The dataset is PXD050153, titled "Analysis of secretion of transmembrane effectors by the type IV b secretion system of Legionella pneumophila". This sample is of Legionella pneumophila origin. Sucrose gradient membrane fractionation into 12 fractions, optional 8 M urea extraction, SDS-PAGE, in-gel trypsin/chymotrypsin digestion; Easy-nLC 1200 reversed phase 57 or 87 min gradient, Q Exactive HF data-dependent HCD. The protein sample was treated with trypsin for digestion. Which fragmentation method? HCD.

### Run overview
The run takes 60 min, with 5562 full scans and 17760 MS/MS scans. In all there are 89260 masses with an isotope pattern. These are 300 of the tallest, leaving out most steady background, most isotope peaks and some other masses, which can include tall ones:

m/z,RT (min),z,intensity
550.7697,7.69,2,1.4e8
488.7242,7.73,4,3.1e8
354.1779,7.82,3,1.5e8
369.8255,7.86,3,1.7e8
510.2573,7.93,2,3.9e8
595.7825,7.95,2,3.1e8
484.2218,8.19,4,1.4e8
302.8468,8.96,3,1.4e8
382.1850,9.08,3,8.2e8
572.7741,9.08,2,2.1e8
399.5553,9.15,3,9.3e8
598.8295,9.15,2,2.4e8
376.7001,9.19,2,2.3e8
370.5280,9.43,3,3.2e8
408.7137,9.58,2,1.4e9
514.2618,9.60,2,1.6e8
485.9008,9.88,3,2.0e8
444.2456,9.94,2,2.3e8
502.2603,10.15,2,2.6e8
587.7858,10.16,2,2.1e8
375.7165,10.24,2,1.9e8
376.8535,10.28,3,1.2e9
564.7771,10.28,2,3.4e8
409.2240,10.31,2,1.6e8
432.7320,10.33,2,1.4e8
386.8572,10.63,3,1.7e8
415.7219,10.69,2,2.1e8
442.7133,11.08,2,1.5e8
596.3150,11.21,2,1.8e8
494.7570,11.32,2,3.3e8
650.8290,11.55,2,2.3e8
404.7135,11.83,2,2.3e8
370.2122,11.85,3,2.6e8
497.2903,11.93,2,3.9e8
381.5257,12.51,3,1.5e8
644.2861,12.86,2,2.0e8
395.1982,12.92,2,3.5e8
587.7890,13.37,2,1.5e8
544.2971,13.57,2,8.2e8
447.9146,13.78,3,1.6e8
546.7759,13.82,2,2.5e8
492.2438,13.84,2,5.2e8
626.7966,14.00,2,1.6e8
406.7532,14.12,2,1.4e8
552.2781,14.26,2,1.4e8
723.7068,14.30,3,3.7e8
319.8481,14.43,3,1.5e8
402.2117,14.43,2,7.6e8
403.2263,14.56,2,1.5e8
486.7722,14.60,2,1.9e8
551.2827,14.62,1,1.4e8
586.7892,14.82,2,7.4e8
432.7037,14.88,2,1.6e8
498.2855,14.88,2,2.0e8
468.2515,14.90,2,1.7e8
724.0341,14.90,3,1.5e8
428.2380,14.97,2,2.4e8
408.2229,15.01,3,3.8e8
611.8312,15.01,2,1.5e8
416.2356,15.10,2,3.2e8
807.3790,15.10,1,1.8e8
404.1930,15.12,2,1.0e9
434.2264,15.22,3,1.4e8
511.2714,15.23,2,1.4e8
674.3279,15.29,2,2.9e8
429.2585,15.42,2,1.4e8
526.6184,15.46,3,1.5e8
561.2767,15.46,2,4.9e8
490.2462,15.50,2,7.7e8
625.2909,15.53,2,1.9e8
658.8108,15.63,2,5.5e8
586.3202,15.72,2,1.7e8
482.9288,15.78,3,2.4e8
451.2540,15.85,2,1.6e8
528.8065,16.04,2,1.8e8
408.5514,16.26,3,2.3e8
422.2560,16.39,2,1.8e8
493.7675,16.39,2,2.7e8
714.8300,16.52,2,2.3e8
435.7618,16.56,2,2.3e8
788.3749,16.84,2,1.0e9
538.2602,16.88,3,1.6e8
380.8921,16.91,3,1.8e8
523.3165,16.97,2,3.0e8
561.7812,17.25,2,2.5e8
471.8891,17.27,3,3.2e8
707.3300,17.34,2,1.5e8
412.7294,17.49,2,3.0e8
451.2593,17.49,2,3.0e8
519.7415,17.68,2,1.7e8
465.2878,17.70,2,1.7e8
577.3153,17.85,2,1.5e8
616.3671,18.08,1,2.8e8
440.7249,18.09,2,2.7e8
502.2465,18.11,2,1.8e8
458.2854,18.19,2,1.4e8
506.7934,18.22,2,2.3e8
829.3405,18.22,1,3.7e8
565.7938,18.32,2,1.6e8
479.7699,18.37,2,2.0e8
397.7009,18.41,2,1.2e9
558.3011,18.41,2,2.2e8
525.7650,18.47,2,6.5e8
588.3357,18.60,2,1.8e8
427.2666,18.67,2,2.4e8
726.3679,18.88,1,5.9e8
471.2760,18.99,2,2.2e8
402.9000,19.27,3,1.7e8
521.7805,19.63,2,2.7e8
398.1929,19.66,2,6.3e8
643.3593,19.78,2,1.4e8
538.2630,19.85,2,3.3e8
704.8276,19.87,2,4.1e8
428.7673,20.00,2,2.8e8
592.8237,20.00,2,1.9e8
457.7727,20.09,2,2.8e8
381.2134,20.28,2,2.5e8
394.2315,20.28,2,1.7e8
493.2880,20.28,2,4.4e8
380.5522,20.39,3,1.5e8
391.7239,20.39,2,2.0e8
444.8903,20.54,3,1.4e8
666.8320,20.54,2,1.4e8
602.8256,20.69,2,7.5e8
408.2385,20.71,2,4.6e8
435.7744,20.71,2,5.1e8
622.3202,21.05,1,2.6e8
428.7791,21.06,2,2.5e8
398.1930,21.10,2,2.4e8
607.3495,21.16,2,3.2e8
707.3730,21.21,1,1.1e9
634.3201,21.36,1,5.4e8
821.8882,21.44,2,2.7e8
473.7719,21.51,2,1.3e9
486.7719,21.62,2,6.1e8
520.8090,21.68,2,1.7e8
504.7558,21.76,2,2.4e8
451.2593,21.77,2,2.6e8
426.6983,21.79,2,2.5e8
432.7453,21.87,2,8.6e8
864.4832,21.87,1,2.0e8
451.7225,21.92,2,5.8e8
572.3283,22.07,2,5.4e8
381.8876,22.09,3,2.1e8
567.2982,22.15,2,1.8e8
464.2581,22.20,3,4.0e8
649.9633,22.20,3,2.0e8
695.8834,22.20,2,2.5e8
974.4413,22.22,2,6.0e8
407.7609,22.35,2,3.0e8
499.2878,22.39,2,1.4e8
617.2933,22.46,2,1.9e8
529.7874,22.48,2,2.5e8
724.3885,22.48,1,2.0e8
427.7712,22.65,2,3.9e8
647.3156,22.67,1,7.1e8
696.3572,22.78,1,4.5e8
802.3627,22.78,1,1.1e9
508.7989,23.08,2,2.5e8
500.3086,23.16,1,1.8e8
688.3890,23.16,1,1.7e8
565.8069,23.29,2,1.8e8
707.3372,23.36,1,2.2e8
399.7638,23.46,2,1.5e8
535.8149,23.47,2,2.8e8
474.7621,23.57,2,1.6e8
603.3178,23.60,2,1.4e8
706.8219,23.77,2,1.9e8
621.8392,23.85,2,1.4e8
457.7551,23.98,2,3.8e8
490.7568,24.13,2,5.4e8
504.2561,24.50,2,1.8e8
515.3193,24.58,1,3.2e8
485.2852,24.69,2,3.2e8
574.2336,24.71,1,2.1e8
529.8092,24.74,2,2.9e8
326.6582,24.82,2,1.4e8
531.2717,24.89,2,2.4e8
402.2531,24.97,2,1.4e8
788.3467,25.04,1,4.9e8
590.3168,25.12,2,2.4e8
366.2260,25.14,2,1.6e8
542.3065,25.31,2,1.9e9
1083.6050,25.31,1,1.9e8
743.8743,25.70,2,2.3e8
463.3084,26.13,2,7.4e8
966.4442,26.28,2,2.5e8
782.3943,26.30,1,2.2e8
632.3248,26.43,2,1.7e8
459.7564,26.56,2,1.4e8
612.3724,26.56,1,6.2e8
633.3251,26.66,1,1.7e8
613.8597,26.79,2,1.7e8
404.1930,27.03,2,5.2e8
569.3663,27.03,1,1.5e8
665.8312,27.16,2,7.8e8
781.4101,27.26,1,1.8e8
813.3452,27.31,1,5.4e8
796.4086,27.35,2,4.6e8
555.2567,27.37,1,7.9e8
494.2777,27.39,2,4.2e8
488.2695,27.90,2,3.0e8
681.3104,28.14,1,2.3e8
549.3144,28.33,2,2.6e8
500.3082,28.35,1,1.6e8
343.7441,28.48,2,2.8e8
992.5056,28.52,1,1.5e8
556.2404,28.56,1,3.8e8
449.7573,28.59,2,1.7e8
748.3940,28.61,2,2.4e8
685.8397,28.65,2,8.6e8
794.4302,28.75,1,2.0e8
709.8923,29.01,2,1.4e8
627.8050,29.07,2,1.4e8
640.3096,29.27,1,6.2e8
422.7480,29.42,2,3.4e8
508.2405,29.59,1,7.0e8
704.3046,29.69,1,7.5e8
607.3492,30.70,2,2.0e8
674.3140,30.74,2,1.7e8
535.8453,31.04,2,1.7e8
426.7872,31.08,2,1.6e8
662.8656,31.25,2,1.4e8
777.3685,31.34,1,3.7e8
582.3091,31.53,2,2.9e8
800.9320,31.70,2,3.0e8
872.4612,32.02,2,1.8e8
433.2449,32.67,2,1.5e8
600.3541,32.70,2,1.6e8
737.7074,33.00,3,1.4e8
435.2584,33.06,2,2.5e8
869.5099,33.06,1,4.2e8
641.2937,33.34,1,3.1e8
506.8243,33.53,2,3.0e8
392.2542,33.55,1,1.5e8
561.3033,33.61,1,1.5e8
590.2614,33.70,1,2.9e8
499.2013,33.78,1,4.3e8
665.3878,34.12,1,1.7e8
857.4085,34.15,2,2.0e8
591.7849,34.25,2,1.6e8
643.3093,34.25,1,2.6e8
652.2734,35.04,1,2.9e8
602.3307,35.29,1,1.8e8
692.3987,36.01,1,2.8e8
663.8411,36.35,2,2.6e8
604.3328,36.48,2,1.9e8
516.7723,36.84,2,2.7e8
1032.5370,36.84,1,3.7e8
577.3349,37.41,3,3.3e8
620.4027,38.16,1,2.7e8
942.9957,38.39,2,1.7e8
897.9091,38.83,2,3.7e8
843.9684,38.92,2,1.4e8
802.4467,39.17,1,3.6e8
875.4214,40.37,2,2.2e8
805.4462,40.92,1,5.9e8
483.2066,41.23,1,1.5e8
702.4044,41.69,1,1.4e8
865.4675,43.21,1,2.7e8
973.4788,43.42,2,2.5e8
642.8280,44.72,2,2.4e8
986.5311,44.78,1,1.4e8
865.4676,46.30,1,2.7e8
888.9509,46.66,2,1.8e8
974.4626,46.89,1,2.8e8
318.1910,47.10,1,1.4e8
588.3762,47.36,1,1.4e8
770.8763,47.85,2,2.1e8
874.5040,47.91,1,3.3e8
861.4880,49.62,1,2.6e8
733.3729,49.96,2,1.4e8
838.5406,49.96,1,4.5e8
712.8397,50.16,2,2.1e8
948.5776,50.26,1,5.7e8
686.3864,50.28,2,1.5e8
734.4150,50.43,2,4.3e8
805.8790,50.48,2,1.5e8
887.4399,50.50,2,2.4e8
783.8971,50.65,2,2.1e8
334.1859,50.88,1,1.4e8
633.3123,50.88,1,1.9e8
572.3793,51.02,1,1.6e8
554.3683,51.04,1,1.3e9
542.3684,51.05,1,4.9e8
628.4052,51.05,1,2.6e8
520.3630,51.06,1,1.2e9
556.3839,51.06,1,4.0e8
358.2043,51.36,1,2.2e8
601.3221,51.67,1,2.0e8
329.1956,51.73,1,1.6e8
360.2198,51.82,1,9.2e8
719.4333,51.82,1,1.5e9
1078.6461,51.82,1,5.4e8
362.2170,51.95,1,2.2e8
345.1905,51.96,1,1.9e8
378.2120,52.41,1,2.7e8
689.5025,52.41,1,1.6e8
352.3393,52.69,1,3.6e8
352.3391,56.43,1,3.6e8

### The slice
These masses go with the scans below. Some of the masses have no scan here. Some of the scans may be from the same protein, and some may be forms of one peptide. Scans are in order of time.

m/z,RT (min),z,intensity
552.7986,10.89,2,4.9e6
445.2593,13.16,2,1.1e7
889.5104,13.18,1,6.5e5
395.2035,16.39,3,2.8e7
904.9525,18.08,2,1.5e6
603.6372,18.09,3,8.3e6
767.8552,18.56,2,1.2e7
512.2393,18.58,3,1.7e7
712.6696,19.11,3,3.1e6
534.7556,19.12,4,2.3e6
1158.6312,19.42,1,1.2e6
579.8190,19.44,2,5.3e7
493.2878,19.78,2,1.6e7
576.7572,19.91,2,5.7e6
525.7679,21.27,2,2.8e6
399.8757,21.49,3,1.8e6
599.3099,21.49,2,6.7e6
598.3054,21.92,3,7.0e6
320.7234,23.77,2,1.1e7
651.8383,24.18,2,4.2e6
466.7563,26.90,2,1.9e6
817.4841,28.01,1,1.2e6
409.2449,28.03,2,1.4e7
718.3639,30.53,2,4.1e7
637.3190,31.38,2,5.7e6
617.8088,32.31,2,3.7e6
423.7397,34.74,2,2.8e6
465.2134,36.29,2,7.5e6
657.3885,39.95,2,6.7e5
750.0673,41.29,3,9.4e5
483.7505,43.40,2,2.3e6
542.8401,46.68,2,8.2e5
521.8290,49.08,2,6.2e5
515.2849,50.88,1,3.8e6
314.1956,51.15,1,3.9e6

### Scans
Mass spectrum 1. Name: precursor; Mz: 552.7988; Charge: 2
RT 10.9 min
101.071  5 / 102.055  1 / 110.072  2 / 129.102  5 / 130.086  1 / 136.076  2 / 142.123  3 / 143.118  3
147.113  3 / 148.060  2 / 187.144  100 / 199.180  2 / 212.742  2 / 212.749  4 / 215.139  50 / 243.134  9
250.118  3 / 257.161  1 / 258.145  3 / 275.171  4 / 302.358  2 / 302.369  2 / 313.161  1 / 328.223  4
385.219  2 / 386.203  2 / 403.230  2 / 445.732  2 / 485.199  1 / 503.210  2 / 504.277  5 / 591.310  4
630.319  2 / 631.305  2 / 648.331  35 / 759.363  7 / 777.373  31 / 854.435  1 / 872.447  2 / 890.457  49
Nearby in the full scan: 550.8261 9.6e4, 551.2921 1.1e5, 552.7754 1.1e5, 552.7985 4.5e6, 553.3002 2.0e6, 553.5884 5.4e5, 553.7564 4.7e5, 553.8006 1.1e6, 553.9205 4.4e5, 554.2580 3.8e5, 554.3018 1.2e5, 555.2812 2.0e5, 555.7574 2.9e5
Peak annotations:
147.11 → y1
275.17 → y2
403.23 → y3
504.28 → y4
591.31 → y5
648.33 → y6
777.37 → y7
890.46 → y8
445.73 → y8++
215.14 → b2
328.22 → b3
129.10 → y1-H2O
130.09 → y1-NH3
257.16 → y2-H2O
258.15 → y2-NH3
385.22 → y3-H2O
386.20 → y3-NH3
630.32 → y6-H2O
631.31 → y6-NH3
759.36 → y7-H2O
872.45 → y8-H2O
187.14 → a2
243.13 → internal-IE
101.07 → immonium Q
102.06 → immonium E
Proposed peptide: TIIEGSTQQK [0.99]

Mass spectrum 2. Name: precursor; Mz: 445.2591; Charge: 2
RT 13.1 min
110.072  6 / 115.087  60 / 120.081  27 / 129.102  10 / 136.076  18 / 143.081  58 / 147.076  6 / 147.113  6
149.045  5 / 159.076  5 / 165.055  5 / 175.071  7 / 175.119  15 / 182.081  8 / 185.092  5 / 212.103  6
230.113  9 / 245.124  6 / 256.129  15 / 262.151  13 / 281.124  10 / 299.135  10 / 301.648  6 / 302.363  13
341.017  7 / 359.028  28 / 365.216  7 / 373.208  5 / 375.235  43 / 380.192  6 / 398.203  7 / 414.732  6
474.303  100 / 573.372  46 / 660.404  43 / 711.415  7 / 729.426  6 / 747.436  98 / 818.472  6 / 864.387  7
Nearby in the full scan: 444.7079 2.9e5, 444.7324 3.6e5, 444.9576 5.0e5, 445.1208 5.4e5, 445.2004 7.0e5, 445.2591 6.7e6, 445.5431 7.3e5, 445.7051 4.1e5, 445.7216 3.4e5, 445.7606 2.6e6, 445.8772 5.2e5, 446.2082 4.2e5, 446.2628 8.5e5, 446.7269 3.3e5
Peak annotations:
175.12 → y1
262.15 → y2
375.24 → y3
474.30 → y4
573.37 → y5
660.40 → y6
747.44 → y7
818.47 → y8
143.08 → b2
230.11 → b3
245.12 → y2-NH3
729.43 → y7-H2O
365.22 → y7-H2O++
212.10 → b3-H2O
299.14 → b4-H2O
398.20 → b5-H2O
115.09 → a2
147.08 → internal-SS-CO
159.08 → internal-AS
175.07 → internal-SS
373.21 → internal-SSVV
Proposed peptide: AASSVVISR [0.99]

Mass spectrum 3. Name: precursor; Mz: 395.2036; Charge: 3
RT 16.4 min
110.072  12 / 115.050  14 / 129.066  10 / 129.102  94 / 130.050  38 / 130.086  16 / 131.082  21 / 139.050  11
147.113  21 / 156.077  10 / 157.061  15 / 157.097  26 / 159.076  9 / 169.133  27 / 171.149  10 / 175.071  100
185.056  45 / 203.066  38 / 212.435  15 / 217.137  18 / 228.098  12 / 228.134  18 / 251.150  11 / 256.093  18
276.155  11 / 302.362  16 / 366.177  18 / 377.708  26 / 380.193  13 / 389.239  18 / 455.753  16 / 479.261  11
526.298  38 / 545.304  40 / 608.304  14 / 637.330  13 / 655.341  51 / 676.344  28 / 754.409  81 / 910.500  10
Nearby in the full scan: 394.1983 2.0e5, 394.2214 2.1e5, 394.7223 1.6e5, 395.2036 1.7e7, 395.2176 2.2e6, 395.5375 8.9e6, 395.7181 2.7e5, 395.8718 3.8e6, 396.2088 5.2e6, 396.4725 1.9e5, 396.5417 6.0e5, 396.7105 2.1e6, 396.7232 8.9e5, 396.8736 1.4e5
Peak annotations:
147.11 → y1
276.16 → y2
389.24 → y3
526.30 → y4
655.34 → y5
754.41 → y6
377.71 → y6++
910.50 → y8
455.75 → y8++
203.07 → b2
129.10 → y1-H2O
130.09 → y1-NH3
637.33 → y5-H2O
185.06 → b2-H2O
256.09 → b3-H2O
175.07 → a2
129.07 → internal-AG
131.08 → internal-SA-CO
157.10 → internal-GV
159.08 → internal-SA
228.13 → internal-AGV
251.15 → internal-HL
366.18 → internal-VEH
380.19 → internal-EHL
479.26 → internal-VEHL
110.07 → immonium H
Proposed peptide: DSAGVVEHLEK [0.99]

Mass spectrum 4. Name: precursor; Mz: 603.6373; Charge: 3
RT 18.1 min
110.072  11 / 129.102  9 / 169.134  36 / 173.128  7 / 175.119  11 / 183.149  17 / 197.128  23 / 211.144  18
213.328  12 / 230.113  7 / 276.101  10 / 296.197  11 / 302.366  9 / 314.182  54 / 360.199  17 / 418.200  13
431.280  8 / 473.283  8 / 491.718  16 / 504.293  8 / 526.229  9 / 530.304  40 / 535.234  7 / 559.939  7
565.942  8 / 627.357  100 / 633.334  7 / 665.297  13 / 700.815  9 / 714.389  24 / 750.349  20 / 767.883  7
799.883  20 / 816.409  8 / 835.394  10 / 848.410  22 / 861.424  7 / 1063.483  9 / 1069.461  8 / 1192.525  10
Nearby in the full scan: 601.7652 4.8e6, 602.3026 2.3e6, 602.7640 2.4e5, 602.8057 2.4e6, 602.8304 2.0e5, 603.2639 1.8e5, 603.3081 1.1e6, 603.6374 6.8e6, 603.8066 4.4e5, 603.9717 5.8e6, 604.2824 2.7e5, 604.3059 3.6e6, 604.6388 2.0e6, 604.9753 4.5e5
Peak annotations:
175.12 → y1
360.20 → y3
473.28 → y4
530.30 → y5
627.36 → y6
314.18 → y6++
714.39 → y7
861.42 → y8
1063.48 → y10
1192.53 → y11
665.30 → y12++
700.82 → y13++
750.35 → y14++
799.88 → y15++
848.41 → y16++
565.94 → y16+++
211.14 → b2
767.88 → y15-CH4SO++
816.41 → y16-CH4SO++
183.15 → a2
169.13 → internal-PV-CO
197.13 → internal-PV
296.20 → internal-PVV
504.29 → internal-PVVAH
633.33 → internal-PVVAHE
110.07 → immonium H
Proposed peptide: IPVVAHESDM(+15.99)SPGLANR [0.99]

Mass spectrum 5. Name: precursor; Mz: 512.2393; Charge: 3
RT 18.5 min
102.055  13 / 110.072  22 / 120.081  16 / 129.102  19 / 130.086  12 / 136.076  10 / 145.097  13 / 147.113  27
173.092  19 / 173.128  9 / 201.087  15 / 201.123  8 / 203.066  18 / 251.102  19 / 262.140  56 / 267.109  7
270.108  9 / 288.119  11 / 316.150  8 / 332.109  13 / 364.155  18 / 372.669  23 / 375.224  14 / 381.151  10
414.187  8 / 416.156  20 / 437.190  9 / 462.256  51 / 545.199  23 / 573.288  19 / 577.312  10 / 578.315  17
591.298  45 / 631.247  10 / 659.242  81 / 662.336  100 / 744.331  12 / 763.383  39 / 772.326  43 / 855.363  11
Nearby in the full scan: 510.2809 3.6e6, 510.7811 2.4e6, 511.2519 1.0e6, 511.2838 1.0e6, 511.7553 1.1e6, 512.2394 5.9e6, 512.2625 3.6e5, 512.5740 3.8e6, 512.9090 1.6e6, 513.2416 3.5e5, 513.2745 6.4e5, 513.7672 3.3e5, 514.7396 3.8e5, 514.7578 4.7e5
Peak annotations:
147.11 → y1
262.14 → y2
375.22 → y3
462.26 → y4
591.30 → y5
662.34 → y6
763.38 → y7
416.16 → b3
545.20 → b4
659.24 → b5
772.33 → b6
437.19 → b7++
129.10 → y1-H2O
130.09 → y1-NH3
573.29 → y5-H2O
855.36 → b7-H2O
251.10 → a2
631.25 → a5
744.33 → a6
145.10 → internal-TA-CO
173.09 → internal-TA
173.13 → internal-SI-CO
201.09 → internal-AE
201.12 → internal-SI
267.11 → internal-HE
270.11 → internal-AES-H2O
288.12 → internal-AES
316.15 → internal-SID
381.15 → internal-HEN
102.06 → immonium E
110.07 → immonium H
136.08 → immonium Y
Proposed peptide: DYHENLTAESIDK [0.99]

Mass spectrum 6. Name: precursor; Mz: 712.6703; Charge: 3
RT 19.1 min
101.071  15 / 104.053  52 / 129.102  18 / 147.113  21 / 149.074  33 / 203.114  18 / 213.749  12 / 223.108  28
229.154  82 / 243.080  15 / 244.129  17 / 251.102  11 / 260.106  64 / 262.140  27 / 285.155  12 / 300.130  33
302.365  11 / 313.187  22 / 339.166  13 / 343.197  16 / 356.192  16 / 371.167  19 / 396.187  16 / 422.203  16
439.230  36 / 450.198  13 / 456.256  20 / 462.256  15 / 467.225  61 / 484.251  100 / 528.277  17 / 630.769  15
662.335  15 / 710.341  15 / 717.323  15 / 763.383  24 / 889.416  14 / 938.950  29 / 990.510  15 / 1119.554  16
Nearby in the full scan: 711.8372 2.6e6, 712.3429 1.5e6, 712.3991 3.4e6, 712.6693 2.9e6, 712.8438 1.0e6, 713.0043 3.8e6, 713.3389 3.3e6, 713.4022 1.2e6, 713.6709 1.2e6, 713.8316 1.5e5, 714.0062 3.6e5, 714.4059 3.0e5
Compared with scan 5, the neutral mass is about 601.29 Da heavier. Shared peaks include that scan's y1, y2, y4, y6 and y7.
Peak annotations:
147.11 → y1
262.14 → y2
462.26 → y4
662.34 → y6
763.38 → y7
990.51 → y9
1119.55 → y10
710.34 → y12++
889.42 → y15++
938.95 → y16++
260.11 → b2
717.32 → b6
630.77 → b10++
129.10 → y1-H2O
244.13 → y2-H2O
243.08 → b2-NH3
343.20 → internal-VDK
101.07 → immonium Q
104.05 → immonium M
Proposed peptide: MQVDKDYHENLTAESIDK [0.99]

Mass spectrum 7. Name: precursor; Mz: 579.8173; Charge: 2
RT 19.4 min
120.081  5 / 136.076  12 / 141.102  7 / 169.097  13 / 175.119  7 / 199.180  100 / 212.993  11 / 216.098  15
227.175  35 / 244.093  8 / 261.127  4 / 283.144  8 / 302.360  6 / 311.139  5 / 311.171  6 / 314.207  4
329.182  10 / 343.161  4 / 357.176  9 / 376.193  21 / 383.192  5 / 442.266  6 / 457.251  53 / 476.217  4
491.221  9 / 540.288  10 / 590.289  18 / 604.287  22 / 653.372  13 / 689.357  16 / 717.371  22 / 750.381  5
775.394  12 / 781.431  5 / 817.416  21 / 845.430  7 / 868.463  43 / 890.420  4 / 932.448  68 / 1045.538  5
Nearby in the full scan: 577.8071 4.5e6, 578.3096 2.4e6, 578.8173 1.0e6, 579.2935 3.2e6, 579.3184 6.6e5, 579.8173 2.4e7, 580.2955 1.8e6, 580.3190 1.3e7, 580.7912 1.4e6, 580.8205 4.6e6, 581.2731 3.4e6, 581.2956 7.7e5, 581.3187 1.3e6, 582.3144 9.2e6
Peak annotations:
175.12 → y1
457.25 → y4
604.29 → y5
717.37 → y6
845.43 → y7
1045.54 → y9
227.18 → b2
314.21 → b3
442.27 → b4
540.29 → y5-CH4SO
653.37 → y6-CH4SO
868.46 → y8-CH4SO
781.43 → b7-H2O
199.18 → a2
141.10 → internal-PA-CO
169.10 → internal-PA
216.10 → internal-SQ
261.13 → internal-LM(+15.99)
311.17 → internal-LSQ-H2O
329.18 → internal-LSQ
476.22 → internal-SQLM(+15.99)
Proposed peptide: ILSQLM(+15.99)PANR [0.99]

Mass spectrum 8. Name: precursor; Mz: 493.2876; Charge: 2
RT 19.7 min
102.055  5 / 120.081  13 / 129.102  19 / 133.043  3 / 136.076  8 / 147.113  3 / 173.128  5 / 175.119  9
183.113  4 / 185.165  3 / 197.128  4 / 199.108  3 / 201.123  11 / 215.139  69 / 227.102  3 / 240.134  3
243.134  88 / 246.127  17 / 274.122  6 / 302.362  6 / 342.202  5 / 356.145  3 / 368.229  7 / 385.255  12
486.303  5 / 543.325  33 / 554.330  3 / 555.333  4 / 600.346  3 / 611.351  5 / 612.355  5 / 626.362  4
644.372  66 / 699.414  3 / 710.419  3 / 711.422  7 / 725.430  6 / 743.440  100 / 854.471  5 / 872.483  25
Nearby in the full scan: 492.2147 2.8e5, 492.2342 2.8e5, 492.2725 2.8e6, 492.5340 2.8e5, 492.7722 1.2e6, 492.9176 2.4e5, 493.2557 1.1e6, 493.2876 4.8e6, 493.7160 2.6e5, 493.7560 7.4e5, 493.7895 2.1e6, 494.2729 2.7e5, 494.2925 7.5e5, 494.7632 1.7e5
Peak annotations:
175.12 → y1
385.26 → y3
486.30 → y4
543.33 → y5
644.37 → y6
743.44 → y7
872.48 → y8
243.13 → b2
342.20 → b3
368.23 → y3-NH3
626.36 → y6-H2O
725.43 → y7-H2O
854.47 → y8-H2O
215.14 → a2
173.13 → internal-VT-CO
183.11 → internal-VT-H2O
199.11 → internal-TP
201.12 → internal-VT
102.06 → immonium E
Proposed peptide: IEVTGTPIR [0.99]

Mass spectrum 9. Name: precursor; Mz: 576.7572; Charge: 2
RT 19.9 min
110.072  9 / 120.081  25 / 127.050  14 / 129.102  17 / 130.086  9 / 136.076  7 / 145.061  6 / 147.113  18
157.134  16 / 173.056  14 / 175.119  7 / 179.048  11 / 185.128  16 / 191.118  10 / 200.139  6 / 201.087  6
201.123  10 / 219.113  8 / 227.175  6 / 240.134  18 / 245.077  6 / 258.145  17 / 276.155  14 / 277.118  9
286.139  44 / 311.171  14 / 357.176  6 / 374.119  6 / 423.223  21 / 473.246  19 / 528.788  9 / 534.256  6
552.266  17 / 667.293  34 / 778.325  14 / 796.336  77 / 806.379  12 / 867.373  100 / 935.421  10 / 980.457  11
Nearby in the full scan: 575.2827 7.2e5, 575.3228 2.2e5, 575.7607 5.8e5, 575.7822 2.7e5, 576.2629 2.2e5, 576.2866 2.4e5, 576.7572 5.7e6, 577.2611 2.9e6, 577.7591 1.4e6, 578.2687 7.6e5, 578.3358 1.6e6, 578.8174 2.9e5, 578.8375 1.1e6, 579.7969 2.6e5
Peak annotations:
147.11 → y1
276.16 → y2
423.22 → y3
552.27 → y4
667.29 → y5
796.34 → y6
867.37 → y7
980.46 → y8
173.06 → b2
286.14 → b3
357.18 → b4
129.10 → y1-H2O
130.09 → y1-NH3
534.26 → y4-H2O
778.33 → y6-H2O
145.06 → a2
258.15 → a3
157.13 → internal-LA-CO
185.13 → internal-LA
201.09 → internal-AE
245.08 → internal-ED
277.12 → internal-EF
374.12 → internal-EDE
120.08 → immonium F
Proposed peptide: GDLAEDEFEK [0.99]

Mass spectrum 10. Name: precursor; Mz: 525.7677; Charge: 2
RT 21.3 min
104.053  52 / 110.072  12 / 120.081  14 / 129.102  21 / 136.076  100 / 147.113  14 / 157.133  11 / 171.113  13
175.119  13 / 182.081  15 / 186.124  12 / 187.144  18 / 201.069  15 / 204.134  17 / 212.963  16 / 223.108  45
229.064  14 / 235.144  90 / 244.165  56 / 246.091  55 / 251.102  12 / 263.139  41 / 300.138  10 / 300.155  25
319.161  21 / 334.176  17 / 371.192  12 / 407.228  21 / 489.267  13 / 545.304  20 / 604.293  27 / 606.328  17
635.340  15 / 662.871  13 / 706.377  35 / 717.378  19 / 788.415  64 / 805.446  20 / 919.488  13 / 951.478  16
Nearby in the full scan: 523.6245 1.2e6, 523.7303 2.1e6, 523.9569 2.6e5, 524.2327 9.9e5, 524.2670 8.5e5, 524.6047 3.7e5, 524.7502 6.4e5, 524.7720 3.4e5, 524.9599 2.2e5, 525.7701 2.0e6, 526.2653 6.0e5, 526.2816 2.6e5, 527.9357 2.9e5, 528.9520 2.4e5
Peak annotations:
147.11 → y1
244.17 → y2
407.23 → y3
635.34 → y5
706.38 → y6
805.45 → y7
919.49 → y8
246.09 → b2
129.10 → y1-H2O
489.27 → y4-NH3
788.42 → y7-NH3
229.06 → b2-NH3
171.11 → internal-VA
235.14 → internal-VY-CO
263.14 → internal-VY
300.16 → internal-VAE
104.05 → immonium M
136.08 → immonium Y
Proposed peptide: MNVAEVYPK [0.99]

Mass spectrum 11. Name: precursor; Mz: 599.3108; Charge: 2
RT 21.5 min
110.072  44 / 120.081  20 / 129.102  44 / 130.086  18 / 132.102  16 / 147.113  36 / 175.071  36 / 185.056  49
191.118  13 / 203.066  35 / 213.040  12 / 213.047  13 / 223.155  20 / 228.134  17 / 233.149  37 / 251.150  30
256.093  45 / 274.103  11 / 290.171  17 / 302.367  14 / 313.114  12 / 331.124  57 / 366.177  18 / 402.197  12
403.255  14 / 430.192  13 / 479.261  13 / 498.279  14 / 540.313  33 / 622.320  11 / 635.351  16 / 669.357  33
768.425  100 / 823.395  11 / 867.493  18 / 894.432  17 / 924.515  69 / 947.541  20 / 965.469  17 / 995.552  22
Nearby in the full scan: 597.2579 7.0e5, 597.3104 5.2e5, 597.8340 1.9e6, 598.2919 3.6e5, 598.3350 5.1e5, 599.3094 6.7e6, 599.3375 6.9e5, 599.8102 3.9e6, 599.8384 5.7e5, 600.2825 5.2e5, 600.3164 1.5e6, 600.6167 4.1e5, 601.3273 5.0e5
Relative to scan 3, this peptide measures about 14.02 Da heavier. Recurring here: that scan's b2 and y1. Shifted by that mass: scan 3's y2 to 290.17, y3 to 403.26, y4 to 540.31, y5 to 669.36, y6 to 768.43.
Peak annotations:
147.11 → y1
290.17 → y2
403.26 → y3
540.31 → y4
669.36 → y5
768.43 → y6
867.49 → y7
924.52 → y8
995.55 → y9
498.28 → y9++
203.07 → b2
274.10 → b3
331.12 → b4
430.19 → b5
129.10 → y1-H2O
130.09 → y1-NH3
185.06 → b2-H2O
256.09 → b3-H2O
313.11 → b4-H2O
175.07 → a2
402.20 → a5
223.16 → internal-HL-CO
228.13 → internal-AGV
251.15 → internal-HL
366.18 → internal-VEH
479.26 → internal-VEHL
110.07 → immonium H
Proposed peptide: DSAGVVEHLE(+14.02)K [0.90]

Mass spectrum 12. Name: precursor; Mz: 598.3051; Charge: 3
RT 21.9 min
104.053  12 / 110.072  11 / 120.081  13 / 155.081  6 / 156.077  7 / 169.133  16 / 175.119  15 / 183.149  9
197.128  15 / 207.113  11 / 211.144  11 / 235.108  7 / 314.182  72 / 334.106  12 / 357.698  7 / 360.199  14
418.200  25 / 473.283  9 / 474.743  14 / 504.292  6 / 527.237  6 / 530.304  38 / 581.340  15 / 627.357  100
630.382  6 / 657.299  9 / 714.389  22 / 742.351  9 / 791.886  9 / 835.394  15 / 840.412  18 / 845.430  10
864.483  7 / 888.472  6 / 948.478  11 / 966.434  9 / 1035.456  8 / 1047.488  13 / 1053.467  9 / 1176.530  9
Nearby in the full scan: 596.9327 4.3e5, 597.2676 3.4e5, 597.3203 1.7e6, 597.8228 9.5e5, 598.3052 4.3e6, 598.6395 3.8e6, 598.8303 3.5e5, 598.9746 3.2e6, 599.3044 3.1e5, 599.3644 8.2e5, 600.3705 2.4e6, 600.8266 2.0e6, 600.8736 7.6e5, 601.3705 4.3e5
Compared with scan 4, the neutral mass is about 16.00 Da lighter. Shared peaks include that scan's b2, y1, y3, y4, y5, y6, y6++ and y7. Moved by the same mass, divided by the ion's charge: scan 4's y8 to 845.43, y10 to 1047.49, y11 to 1176.53, y12++ to 657.30, y14++ to 742.35.
Peak annotations:
175.12 → y1
360.20 → y3
473.28 → y4
530.30 → y5
627.36 → y6
314.18 → y6++
714.39 → y7
357.70 → y7++
845.43 → y8
1047.49 → y10
1176.53 → y11
657.30 → y12++
742.35 → y14++
791.89 → y15++
840.41 → y16++
211.14 → b2
948.48 → b9
474.74 → b9++
183.15 → a2
155.08 → internal-PG
169.13 → internal-PV-CO
197.13 → internal-PV
334.11 → internal-SDM
504.29 → internal-PVVAH
104.05 → immonium M
110.07 → immonium H
Proposed peptide: IPVVAHESDMSPGLANR [0.99]

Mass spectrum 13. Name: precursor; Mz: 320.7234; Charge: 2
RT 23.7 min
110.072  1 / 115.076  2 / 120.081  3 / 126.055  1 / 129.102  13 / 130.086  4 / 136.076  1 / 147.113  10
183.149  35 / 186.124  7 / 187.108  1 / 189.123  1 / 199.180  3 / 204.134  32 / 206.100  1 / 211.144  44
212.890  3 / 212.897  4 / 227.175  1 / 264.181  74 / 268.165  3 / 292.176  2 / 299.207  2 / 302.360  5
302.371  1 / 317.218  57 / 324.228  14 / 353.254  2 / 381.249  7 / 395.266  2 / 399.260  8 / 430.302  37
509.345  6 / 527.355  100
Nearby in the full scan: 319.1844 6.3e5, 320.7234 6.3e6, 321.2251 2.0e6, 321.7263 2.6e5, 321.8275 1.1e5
Peak annotations: nothing assigned
Proposed peptide: unidentified

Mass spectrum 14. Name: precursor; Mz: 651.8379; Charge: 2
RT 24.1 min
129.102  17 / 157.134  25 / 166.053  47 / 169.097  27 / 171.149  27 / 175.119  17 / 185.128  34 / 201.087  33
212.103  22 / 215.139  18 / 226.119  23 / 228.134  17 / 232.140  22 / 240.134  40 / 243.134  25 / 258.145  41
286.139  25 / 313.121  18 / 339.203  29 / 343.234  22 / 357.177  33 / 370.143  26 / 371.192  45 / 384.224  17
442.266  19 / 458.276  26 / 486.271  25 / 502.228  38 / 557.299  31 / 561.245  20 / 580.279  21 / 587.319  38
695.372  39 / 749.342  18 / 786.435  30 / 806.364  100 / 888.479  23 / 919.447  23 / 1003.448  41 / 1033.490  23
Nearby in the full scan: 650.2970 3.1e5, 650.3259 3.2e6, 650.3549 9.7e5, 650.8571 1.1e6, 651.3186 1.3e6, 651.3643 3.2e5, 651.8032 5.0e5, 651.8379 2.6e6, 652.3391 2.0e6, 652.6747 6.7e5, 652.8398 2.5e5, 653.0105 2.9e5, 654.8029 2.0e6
Peak annotations:
175.12 → y1
232.14 → y2
749.34 → y7
806.36 → y8
919.45 → y9
1033.49 → y10
384.22 → b4
695.37 → b8-NH3
228.13 → internal-LGG
Proposed peptide: LGVNLGGTTE(+14.02)DGR [0.75]; LGVNLGGTTED(+14.02)GR [0.10]
These differ only in where the modification sits.

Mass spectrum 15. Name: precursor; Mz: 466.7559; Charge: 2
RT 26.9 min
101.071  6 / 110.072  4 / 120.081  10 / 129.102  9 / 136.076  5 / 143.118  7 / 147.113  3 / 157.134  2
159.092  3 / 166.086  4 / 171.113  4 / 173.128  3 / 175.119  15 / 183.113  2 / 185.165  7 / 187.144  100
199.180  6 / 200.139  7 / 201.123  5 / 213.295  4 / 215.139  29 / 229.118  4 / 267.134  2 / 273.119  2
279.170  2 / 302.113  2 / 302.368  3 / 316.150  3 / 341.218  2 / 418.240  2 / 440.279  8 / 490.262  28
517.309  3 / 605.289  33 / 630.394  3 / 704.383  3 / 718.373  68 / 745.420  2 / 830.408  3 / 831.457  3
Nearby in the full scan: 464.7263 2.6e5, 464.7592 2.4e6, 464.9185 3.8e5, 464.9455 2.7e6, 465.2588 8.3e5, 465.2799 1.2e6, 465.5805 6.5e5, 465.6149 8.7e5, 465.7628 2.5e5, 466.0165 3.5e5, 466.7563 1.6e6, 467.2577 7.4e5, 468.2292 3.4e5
Peak annotations:
175.12 → y1
490.26 → y4
605.29 → y5
718.37 → y6
831.46 → y7
215.14 → b2
273.12 → y2-NH3
187.14 → a2
173.13 → internal-SI-CO
183.11 → internal-SI-H2O
201.12 → internal-SI
229.12 → internal-LD
316.15 → internal-LDS
Proposed peptide: TLLDSIDR [0.99]

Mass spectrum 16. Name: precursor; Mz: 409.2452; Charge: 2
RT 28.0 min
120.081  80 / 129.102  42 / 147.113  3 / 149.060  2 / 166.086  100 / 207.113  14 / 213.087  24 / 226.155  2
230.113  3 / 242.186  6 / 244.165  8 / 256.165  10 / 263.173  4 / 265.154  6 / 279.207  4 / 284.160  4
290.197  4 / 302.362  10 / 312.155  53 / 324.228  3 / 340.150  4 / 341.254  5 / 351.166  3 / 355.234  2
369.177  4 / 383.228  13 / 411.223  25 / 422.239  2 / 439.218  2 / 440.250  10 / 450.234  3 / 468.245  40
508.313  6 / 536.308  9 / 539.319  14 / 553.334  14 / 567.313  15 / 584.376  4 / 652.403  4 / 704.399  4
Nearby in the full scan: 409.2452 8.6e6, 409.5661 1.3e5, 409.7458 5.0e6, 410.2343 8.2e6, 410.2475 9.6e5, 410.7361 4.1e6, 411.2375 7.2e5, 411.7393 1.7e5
Peak annotations:
166.09 → y1
265.15 → y2
704.40 → y6
242.19 → b2
553.33 → b5
652.40 → b6
536.31 → b5-NH3
312.16 → internal-PDV
411.22 → internal-PDVV
440.25 → internal-KPDV
120.08 → immonium F
Proposed peptide: IKPDVVF [0.90]

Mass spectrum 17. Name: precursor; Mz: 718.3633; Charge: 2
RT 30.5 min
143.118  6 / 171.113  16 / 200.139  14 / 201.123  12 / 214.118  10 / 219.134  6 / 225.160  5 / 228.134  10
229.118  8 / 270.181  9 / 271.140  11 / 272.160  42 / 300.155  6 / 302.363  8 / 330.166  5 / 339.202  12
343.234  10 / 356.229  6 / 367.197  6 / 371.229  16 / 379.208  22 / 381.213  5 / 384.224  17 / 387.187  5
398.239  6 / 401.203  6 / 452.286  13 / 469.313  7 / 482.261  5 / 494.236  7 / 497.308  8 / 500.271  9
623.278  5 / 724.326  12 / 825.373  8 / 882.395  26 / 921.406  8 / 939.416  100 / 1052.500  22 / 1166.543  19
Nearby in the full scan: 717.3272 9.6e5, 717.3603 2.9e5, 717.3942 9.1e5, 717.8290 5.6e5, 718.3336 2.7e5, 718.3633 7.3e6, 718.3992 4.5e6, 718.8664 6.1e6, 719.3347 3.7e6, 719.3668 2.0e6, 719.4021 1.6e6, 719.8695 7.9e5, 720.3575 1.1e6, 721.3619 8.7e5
Peak annotations:
379.21 → y3
494.24 → y4
623.28 → y5
724.33 → y6
825.37 → y7
882.40 → y8
939.42 → y9
1052.50 → y10
1166.54 → y11
171.11 → b2
270.18 → b3
384.22 → b4
497.31 → b5
921.41 → y9-H2O
367.20 → b4-NH3
143.12 → a2
356.23 → a4
469.31 → a5
200.14 → internal-NL-CO
214.12 → internal-VN
228.13 → internal-NL
271.14 → internal-GVN
Proposed peptide: LGVNLGGTTEDGRF [0.99]

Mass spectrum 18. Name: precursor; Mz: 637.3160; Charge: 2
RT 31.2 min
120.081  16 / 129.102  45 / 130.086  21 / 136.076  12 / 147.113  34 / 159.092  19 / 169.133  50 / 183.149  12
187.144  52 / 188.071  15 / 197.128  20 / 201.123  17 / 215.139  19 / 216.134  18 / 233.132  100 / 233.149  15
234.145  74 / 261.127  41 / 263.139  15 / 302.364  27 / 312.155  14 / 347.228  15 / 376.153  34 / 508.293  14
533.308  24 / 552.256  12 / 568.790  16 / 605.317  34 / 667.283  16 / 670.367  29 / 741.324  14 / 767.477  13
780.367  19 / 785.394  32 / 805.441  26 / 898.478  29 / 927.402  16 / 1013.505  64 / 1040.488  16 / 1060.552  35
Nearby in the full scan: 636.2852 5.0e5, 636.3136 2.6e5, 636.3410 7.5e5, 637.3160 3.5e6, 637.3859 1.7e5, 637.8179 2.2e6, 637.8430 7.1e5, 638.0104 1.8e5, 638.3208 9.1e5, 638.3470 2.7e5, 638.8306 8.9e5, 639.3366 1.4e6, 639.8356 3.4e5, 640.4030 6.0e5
Peak annotations:
147.11 → y1
234.15 → y2
347.23 → y3
533.31 → y4
670.37 → y5
785.39 → y6
898.48 → y7
1013.51 → y8
261.13 → b2
376.15 → b3
741.32 → b6
927.40 → b7
1040.49 → b8
129.10 → y1-H2O
130.09 → y1-NH3
216.13 → y2-H2O
197.13 → b2-CH4SO
312.16 → b3-CH4SO
233.13 → a2
605.32 → p-CH4SO++
201.12 → internal-IS
552.26 → internal-IDHW
159.09 → immonium W
Proposed peptide: M(+15.99)LDIDHWISK [0.99]

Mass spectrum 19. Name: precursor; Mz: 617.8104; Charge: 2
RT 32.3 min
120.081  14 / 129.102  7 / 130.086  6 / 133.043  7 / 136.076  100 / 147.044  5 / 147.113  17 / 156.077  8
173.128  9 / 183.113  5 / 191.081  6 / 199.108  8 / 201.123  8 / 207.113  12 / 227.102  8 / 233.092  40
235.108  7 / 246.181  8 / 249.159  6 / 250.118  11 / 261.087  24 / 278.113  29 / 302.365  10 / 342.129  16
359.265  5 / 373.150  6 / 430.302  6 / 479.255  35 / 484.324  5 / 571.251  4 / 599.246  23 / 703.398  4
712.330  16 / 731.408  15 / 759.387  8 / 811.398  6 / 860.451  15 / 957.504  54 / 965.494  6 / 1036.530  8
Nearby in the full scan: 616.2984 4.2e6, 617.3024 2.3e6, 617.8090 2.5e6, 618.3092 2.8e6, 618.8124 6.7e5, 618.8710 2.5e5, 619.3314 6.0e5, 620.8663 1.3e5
Peak annotations:
147.11 → y1
246.18 → y2
359.27 → y3
430.30 → y4
731.41 → y6
860.45 → y7
957.50 → y8
479.26 → y8++
278.11 → b2
129.10 → y1-H2O
130.09 → y1-NH3
261.09 → b2-NH3
250.12 → a2
199.11 → internal-PE-CO
227.10 → internal-PE
342.13 → internal-PED
373.15 → internal-DWA
599.25 → internal-PEDWA
712.33 → internal-PEDWAI
136.08 → immonium Y
Proposed peptide: YNPEDWAIVK [0.98]

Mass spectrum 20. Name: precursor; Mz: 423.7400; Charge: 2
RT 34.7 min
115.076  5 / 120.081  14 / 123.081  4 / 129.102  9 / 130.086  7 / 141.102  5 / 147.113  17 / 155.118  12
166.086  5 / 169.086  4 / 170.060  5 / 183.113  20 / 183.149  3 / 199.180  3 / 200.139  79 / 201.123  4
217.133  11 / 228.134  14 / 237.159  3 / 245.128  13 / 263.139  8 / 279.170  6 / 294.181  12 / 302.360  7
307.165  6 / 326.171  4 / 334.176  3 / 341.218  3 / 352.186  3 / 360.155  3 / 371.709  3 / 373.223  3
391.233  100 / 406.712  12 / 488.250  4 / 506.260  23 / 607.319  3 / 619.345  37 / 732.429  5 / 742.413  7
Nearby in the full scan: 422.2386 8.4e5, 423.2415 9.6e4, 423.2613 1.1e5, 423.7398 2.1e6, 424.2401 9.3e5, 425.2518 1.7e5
Peak annotations:
147.11 → y1
294.18 → y2
391.23 → y3
506.26 → y4
619.35 → y5
732.43 → y6
228.13 → b2
341.22 → b3
129.10 → y1-H2O
130.09 → y1-NH3
373.22 → y3-H2O
488.25 → y4-H2O
200.14 → a2
217.13 → internal-PF-CO
245.13 → internal-PF
326.17 → internal-LDP
360.16 → internal-DPF
120.08 → immonium F
Proposed peptide: NLLDPFK [0.99]

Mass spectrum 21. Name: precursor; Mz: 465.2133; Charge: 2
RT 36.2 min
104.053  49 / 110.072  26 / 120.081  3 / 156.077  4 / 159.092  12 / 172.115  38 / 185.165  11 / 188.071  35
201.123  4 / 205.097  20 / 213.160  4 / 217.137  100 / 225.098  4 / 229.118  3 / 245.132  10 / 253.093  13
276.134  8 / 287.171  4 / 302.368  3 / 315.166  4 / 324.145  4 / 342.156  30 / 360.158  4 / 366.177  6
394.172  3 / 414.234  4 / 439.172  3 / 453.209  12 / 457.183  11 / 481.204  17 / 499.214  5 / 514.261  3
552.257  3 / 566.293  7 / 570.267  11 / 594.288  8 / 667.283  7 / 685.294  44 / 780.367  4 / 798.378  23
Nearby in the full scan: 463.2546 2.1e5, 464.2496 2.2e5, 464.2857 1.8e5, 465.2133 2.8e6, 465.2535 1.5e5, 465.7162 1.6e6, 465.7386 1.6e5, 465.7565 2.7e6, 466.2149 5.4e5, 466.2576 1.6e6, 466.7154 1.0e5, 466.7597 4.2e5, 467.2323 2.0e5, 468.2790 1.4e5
Peak annotations:
205.10 → y1
342.16 → y2
457.18 → y3
570.27 → y4
685.29 → y5
798.38 → y6
245.13 → b2
360.16 → b3
324.15 → y2-H2O
439.17 → y3-H2O
552.26 → y4-H2O
667.28 → y5-H2O
780.37 → y6-H2O
217.14 → a2
201.12 → internal-LD-CO
225.10 → internal-DH-CO
229.12 → internal-LD
253.09 → internal-DH
366.18 → internal-IDH
481.20 → internal-DIDH
104.05 → immonium M
110.07 → immonium H
159.09 → immonium W
Proposed peptide: MLDIDHW [0.99]

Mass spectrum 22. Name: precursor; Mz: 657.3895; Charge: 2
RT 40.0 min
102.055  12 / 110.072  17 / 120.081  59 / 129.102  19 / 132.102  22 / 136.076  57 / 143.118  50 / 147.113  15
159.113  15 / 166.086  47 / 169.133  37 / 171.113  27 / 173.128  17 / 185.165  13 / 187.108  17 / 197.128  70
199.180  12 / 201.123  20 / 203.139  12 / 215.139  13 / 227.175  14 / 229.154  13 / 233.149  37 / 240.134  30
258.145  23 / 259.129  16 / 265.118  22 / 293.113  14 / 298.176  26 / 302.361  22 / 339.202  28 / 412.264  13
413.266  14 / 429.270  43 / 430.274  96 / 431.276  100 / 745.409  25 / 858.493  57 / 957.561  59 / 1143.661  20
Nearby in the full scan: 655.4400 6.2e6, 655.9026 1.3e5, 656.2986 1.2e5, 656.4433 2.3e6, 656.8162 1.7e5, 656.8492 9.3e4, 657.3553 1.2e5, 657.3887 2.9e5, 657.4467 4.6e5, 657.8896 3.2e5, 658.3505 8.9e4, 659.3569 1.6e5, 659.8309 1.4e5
Peak annotations:
147.11 → y1
745.41 → y6
858.49 → y7
957.56 → y8
1143.66 → y10
171.11 → b2
258.15 → b3
129.10 → y1-H2O
240.13 → b3-H2O
339.20 → b4-H2O
143.12 → a2
102.06 → immonium E
Proposed peptide: GISVVIQDELLK [0.99]

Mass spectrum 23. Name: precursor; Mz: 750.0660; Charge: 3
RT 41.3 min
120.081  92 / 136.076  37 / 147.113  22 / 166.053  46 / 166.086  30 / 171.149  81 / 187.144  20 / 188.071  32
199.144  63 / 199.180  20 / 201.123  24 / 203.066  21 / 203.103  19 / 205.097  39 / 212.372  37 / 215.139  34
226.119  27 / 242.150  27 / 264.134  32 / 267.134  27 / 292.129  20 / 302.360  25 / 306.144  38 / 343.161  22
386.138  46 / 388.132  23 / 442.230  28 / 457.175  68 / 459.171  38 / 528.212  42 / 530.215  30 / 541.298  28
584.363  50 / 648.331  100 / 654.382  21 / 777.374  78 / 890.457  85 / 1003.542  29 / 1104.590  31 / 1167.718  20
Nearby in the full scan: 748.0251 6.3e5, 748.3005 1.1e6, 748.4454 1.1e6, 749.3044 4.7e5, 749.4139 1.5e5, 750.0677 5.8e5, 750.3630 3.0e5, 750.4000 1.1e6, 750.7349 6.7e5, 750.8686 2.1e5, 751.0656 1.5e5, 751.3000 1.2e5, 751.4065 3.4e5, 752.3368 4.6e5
Relative to scan 1, this peptide measures about 1143.59 Da heavier. Shared peaks include that scan's y1, y6, y7 and y8.
Peak annotations:
147.11 → y1
648.33 → y6
777.37 → y7
890.46 → y8
1003.54 → y9
1104.59 → y10
199.14 → b2
442.23 → b5
541.30 → b6
654.38 → b7
171.15 → a2
187.14 → internal-IT-CO
215.14 → internal-IT
343.16 → internal-VAGD
120.08 → immonium F
Proposed peptide: VVAGDVITQNFTIIEGSTQQK [0.99]

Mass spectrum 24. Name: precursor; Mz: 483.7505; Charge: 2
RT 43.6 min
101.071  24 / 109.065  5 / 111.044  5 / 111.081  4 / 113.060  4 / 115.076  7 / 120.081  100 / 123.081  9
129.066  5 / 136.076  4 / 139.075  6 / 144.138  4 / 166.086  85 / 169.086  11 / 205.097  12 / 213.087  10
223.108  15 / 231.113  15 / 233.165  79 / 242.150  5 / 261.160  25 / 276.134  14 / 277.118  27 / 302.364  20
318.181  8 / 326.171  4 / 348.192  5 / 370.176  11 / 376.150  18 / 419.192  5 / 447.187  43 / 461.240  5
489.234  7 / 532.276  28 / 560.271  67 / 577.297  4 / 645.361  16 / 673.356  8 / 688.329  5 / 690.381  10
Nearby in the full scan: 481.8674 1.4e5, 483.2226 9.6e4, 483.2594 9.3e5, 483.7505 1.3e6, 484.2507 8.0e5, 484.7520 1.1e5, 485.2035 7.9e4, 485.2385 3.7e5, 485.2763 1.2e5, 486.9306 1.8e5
Peak annotations: nothing assigned
Proposed peptide: unidentified

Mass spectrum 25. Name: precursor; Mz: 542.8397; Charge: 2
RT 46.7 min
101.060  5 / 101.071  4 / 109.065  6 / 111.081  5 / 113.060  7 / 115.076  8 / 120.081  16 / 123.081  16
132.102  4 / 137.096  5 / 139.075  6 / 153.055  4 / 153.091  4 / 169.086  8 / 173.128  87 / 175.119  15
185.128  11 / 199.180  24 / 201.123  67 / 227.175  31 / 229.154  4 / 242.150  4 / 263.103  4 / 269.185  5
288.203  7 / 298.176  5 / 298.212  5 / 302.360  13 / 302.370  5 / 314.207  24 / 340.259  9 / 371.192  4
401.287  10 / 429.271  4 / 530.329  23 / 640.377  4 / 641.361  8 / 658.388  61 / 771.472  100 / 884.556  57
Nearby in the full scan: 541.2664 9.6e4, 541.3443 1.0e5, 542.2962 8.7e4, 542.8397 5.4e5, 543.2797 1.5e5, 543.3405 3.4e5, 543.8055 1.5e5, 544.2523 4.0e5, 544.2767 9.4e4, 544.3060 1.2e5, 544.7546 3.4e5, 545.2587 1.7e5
Peak annotations:
175.12 → y1
288.20 → y2
401.29 → y3
530.33 → y4
658.39 → y5
771.47 → y6
884.56 → y7
201.12 → b2
314.21 → b3
640.38 → y5-H2O
641.36 → y5-NH3
173.13 → a2
199.18 → internal-LI-CO
227.18 → internal-LI
242.15 → internal-LQ
340.26 → internal-LIL
371.19 → internal-LQE
101.07 → immonium Q
Proposed peptide: SLILQELLR [0.99]

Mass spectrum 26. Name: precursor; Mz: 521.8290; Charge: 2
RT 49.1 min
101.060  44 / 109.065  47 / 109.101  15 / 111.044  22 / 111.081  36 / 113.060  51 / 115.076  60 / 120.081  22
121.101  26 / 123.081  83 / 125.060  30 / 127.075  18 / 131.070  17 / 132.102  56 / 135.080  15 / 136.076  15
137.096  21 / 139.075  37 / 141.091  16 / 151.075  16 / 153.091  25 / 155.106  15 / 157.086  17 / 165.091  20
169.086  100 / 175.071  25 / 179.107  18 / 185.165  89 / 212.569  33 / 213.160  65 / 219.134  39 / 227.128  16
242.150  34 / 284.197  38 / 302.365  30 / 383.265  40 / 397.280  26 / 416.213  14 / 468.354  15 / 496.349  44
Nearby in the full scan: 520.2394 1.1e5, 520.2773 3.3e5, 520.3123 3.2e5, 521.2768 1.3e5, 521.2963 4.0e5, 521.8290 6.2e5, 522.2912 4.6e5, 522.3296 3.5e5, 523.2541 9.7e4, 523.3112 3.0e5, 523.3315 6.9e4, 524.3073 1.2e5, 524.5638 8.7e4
Peak annotations:
132.10 → y1
219.13 → y2
213.16 → b2
383.27 → b4
496.35 → b5
416.21 → y4-H2O
185.17 → a2
468.35 → a5
284.20 → internal-LGI
397.28 → internal-LGII
Proposed peptide: IVLGIIQSSL [0.99]

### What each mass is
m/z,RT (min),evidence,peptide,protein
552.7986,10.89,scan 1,TIIEGSTQQK,yceG
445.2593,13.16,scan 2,AASSVVISR,murG
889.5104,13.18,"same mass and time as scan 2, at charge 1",AASSVVISR,murG
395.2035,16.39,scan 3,DSAGVVEHLEK,NADH-quinone oxidoreductase subunit E (Q5ZRU2)
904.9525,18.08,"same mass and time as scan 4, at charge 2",IPVVAHESDM(+15.99)SPGLANR,murG
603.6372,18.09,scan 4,IPVVAHESDM(+15.99)SPGLANR,murG
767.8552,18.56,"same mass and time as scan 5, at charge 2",DYHENLTAESIDK,NADH-quinone oxidoreductase subunit E (Q5ZRU2)
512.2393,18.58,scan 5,DYHENLTAESIDK,NADH-quinone oxidoreductase subunit E (Q5ZRU2)
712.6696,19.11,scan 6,MQVDKDYHENLTAESIDK,NADH-quinone oxidoreductase subunit E (Q5ZRU2)
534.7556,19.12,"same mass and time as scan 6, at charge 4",MQVDKDYHENLTAESIDK,NADH-quinone oxidoreductase subunit E (Q5ZRU2)
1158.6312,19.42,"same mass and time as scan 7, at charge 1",ILSQLM(+15.99)PANR,NADH-quinone oxidoreductase subunit E (Q5ZRU2)
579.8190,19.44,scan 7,ILSQLM(+15.99)PANR,NADH-quinone oxidoreductase subunit E (Q5ZRU2)
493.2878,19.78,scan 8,IEVTGTPIR,murG
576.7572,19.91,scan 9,GDLAEDEFEK,acpP
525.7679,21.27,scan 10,MNVAEVYPK,acpP
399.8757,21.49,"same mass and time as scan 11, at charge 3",DSAGVVEHLE(+14.02)K,NADH-quinone oxidoreductase subunit E (Q5ZRU2)
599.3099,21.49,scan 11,DSAGVVEHLE(+14.02)K,NADH-quinone oxidoreductase subunit E (Q5ZRU2)
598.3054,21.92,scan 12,IPVVAHESDMSPGLANR,murG
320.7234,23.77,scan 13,unassigned,-
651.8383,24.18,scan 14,LGVNLGGTTE(+14.02)DGR (site uncertain),NADH-quinone oxidoreductase subunit E (Q5ZRU2)
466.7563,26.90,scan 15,TLLDSIDR,sidK
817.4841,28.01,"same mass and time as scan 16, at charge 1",IKPDVVF,murG
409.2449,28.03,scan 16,IKPDVVF,murG
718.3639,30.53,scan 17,LGVNLGGTTEDGRF,NADH-quinone oxidoreductase subunit E (Q5ZRU2)
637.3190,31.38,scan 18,M(+15.99)LDIDHWISK,NADH-quinone oxidoreductase subunit E (Q5ZRU2)
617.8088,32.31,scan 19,YNPEDWAIVK,yceG
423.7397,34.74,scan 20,NLLDPFK,murG
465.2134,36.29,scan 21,MLDIDHW,NADH-quinone oxidoreductase subunit E (Q5ZRU2)
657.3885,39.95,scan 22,GISVVIQDELLK,murG
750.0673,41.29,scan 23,VVAGDVITQNFTIIEGSTQQK,yceG
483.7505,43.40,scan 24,unassigned,-
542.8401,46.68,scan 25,SLILQELLR,sidK
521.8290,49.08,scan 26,IVLGIIQSSL,murG
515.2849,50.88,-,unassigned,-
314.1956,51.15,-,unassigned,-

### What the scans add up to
- Scans 1, 19 and 23: 3 peptides of Endolytic murein transglycosylase (yceG, A0A378K454). These scans cover residues 106-126 and 139-148 of its 332 residues.
- Scans 2, 4, 8, 12, 16, 20, 22 and 26: 7 peptides of UDP-N-acetylglucosamine--N-acetylmuramyl-(pentapeptide) pyrophosphoryl-undecaprenol N-acetylglucosamine transferase (murG, Q5ZXC4). These scans cover residues 70-86, 91-97, 116-132, 158-166, 253-261 and 302-313 of its 363 residues.
- Scans 3, 5, 6, 7, 11, 14, 17, 18 and 21: 8 peptides of NADH-quinone oxidoreductase subunit E (lpg2785, Q5ZRU2). These scans cover residues 8-27, 102-112, 114-127 and 144-161 of its 167 residues.
- Scans 9 and 10: 2 peptides of Acyl carrier protein (acpP, A0A378KCA2). These scans cover residues 1-9 and 68-77 of its 137 residues.
- Scans 15 and 25: 2 peptides of Dot/Icm T4SS effector v-ATPase inhibitor SidK (sidK, A0AAN5T094). These scans cover residues 85-93 and 258-265 of its 573 residues.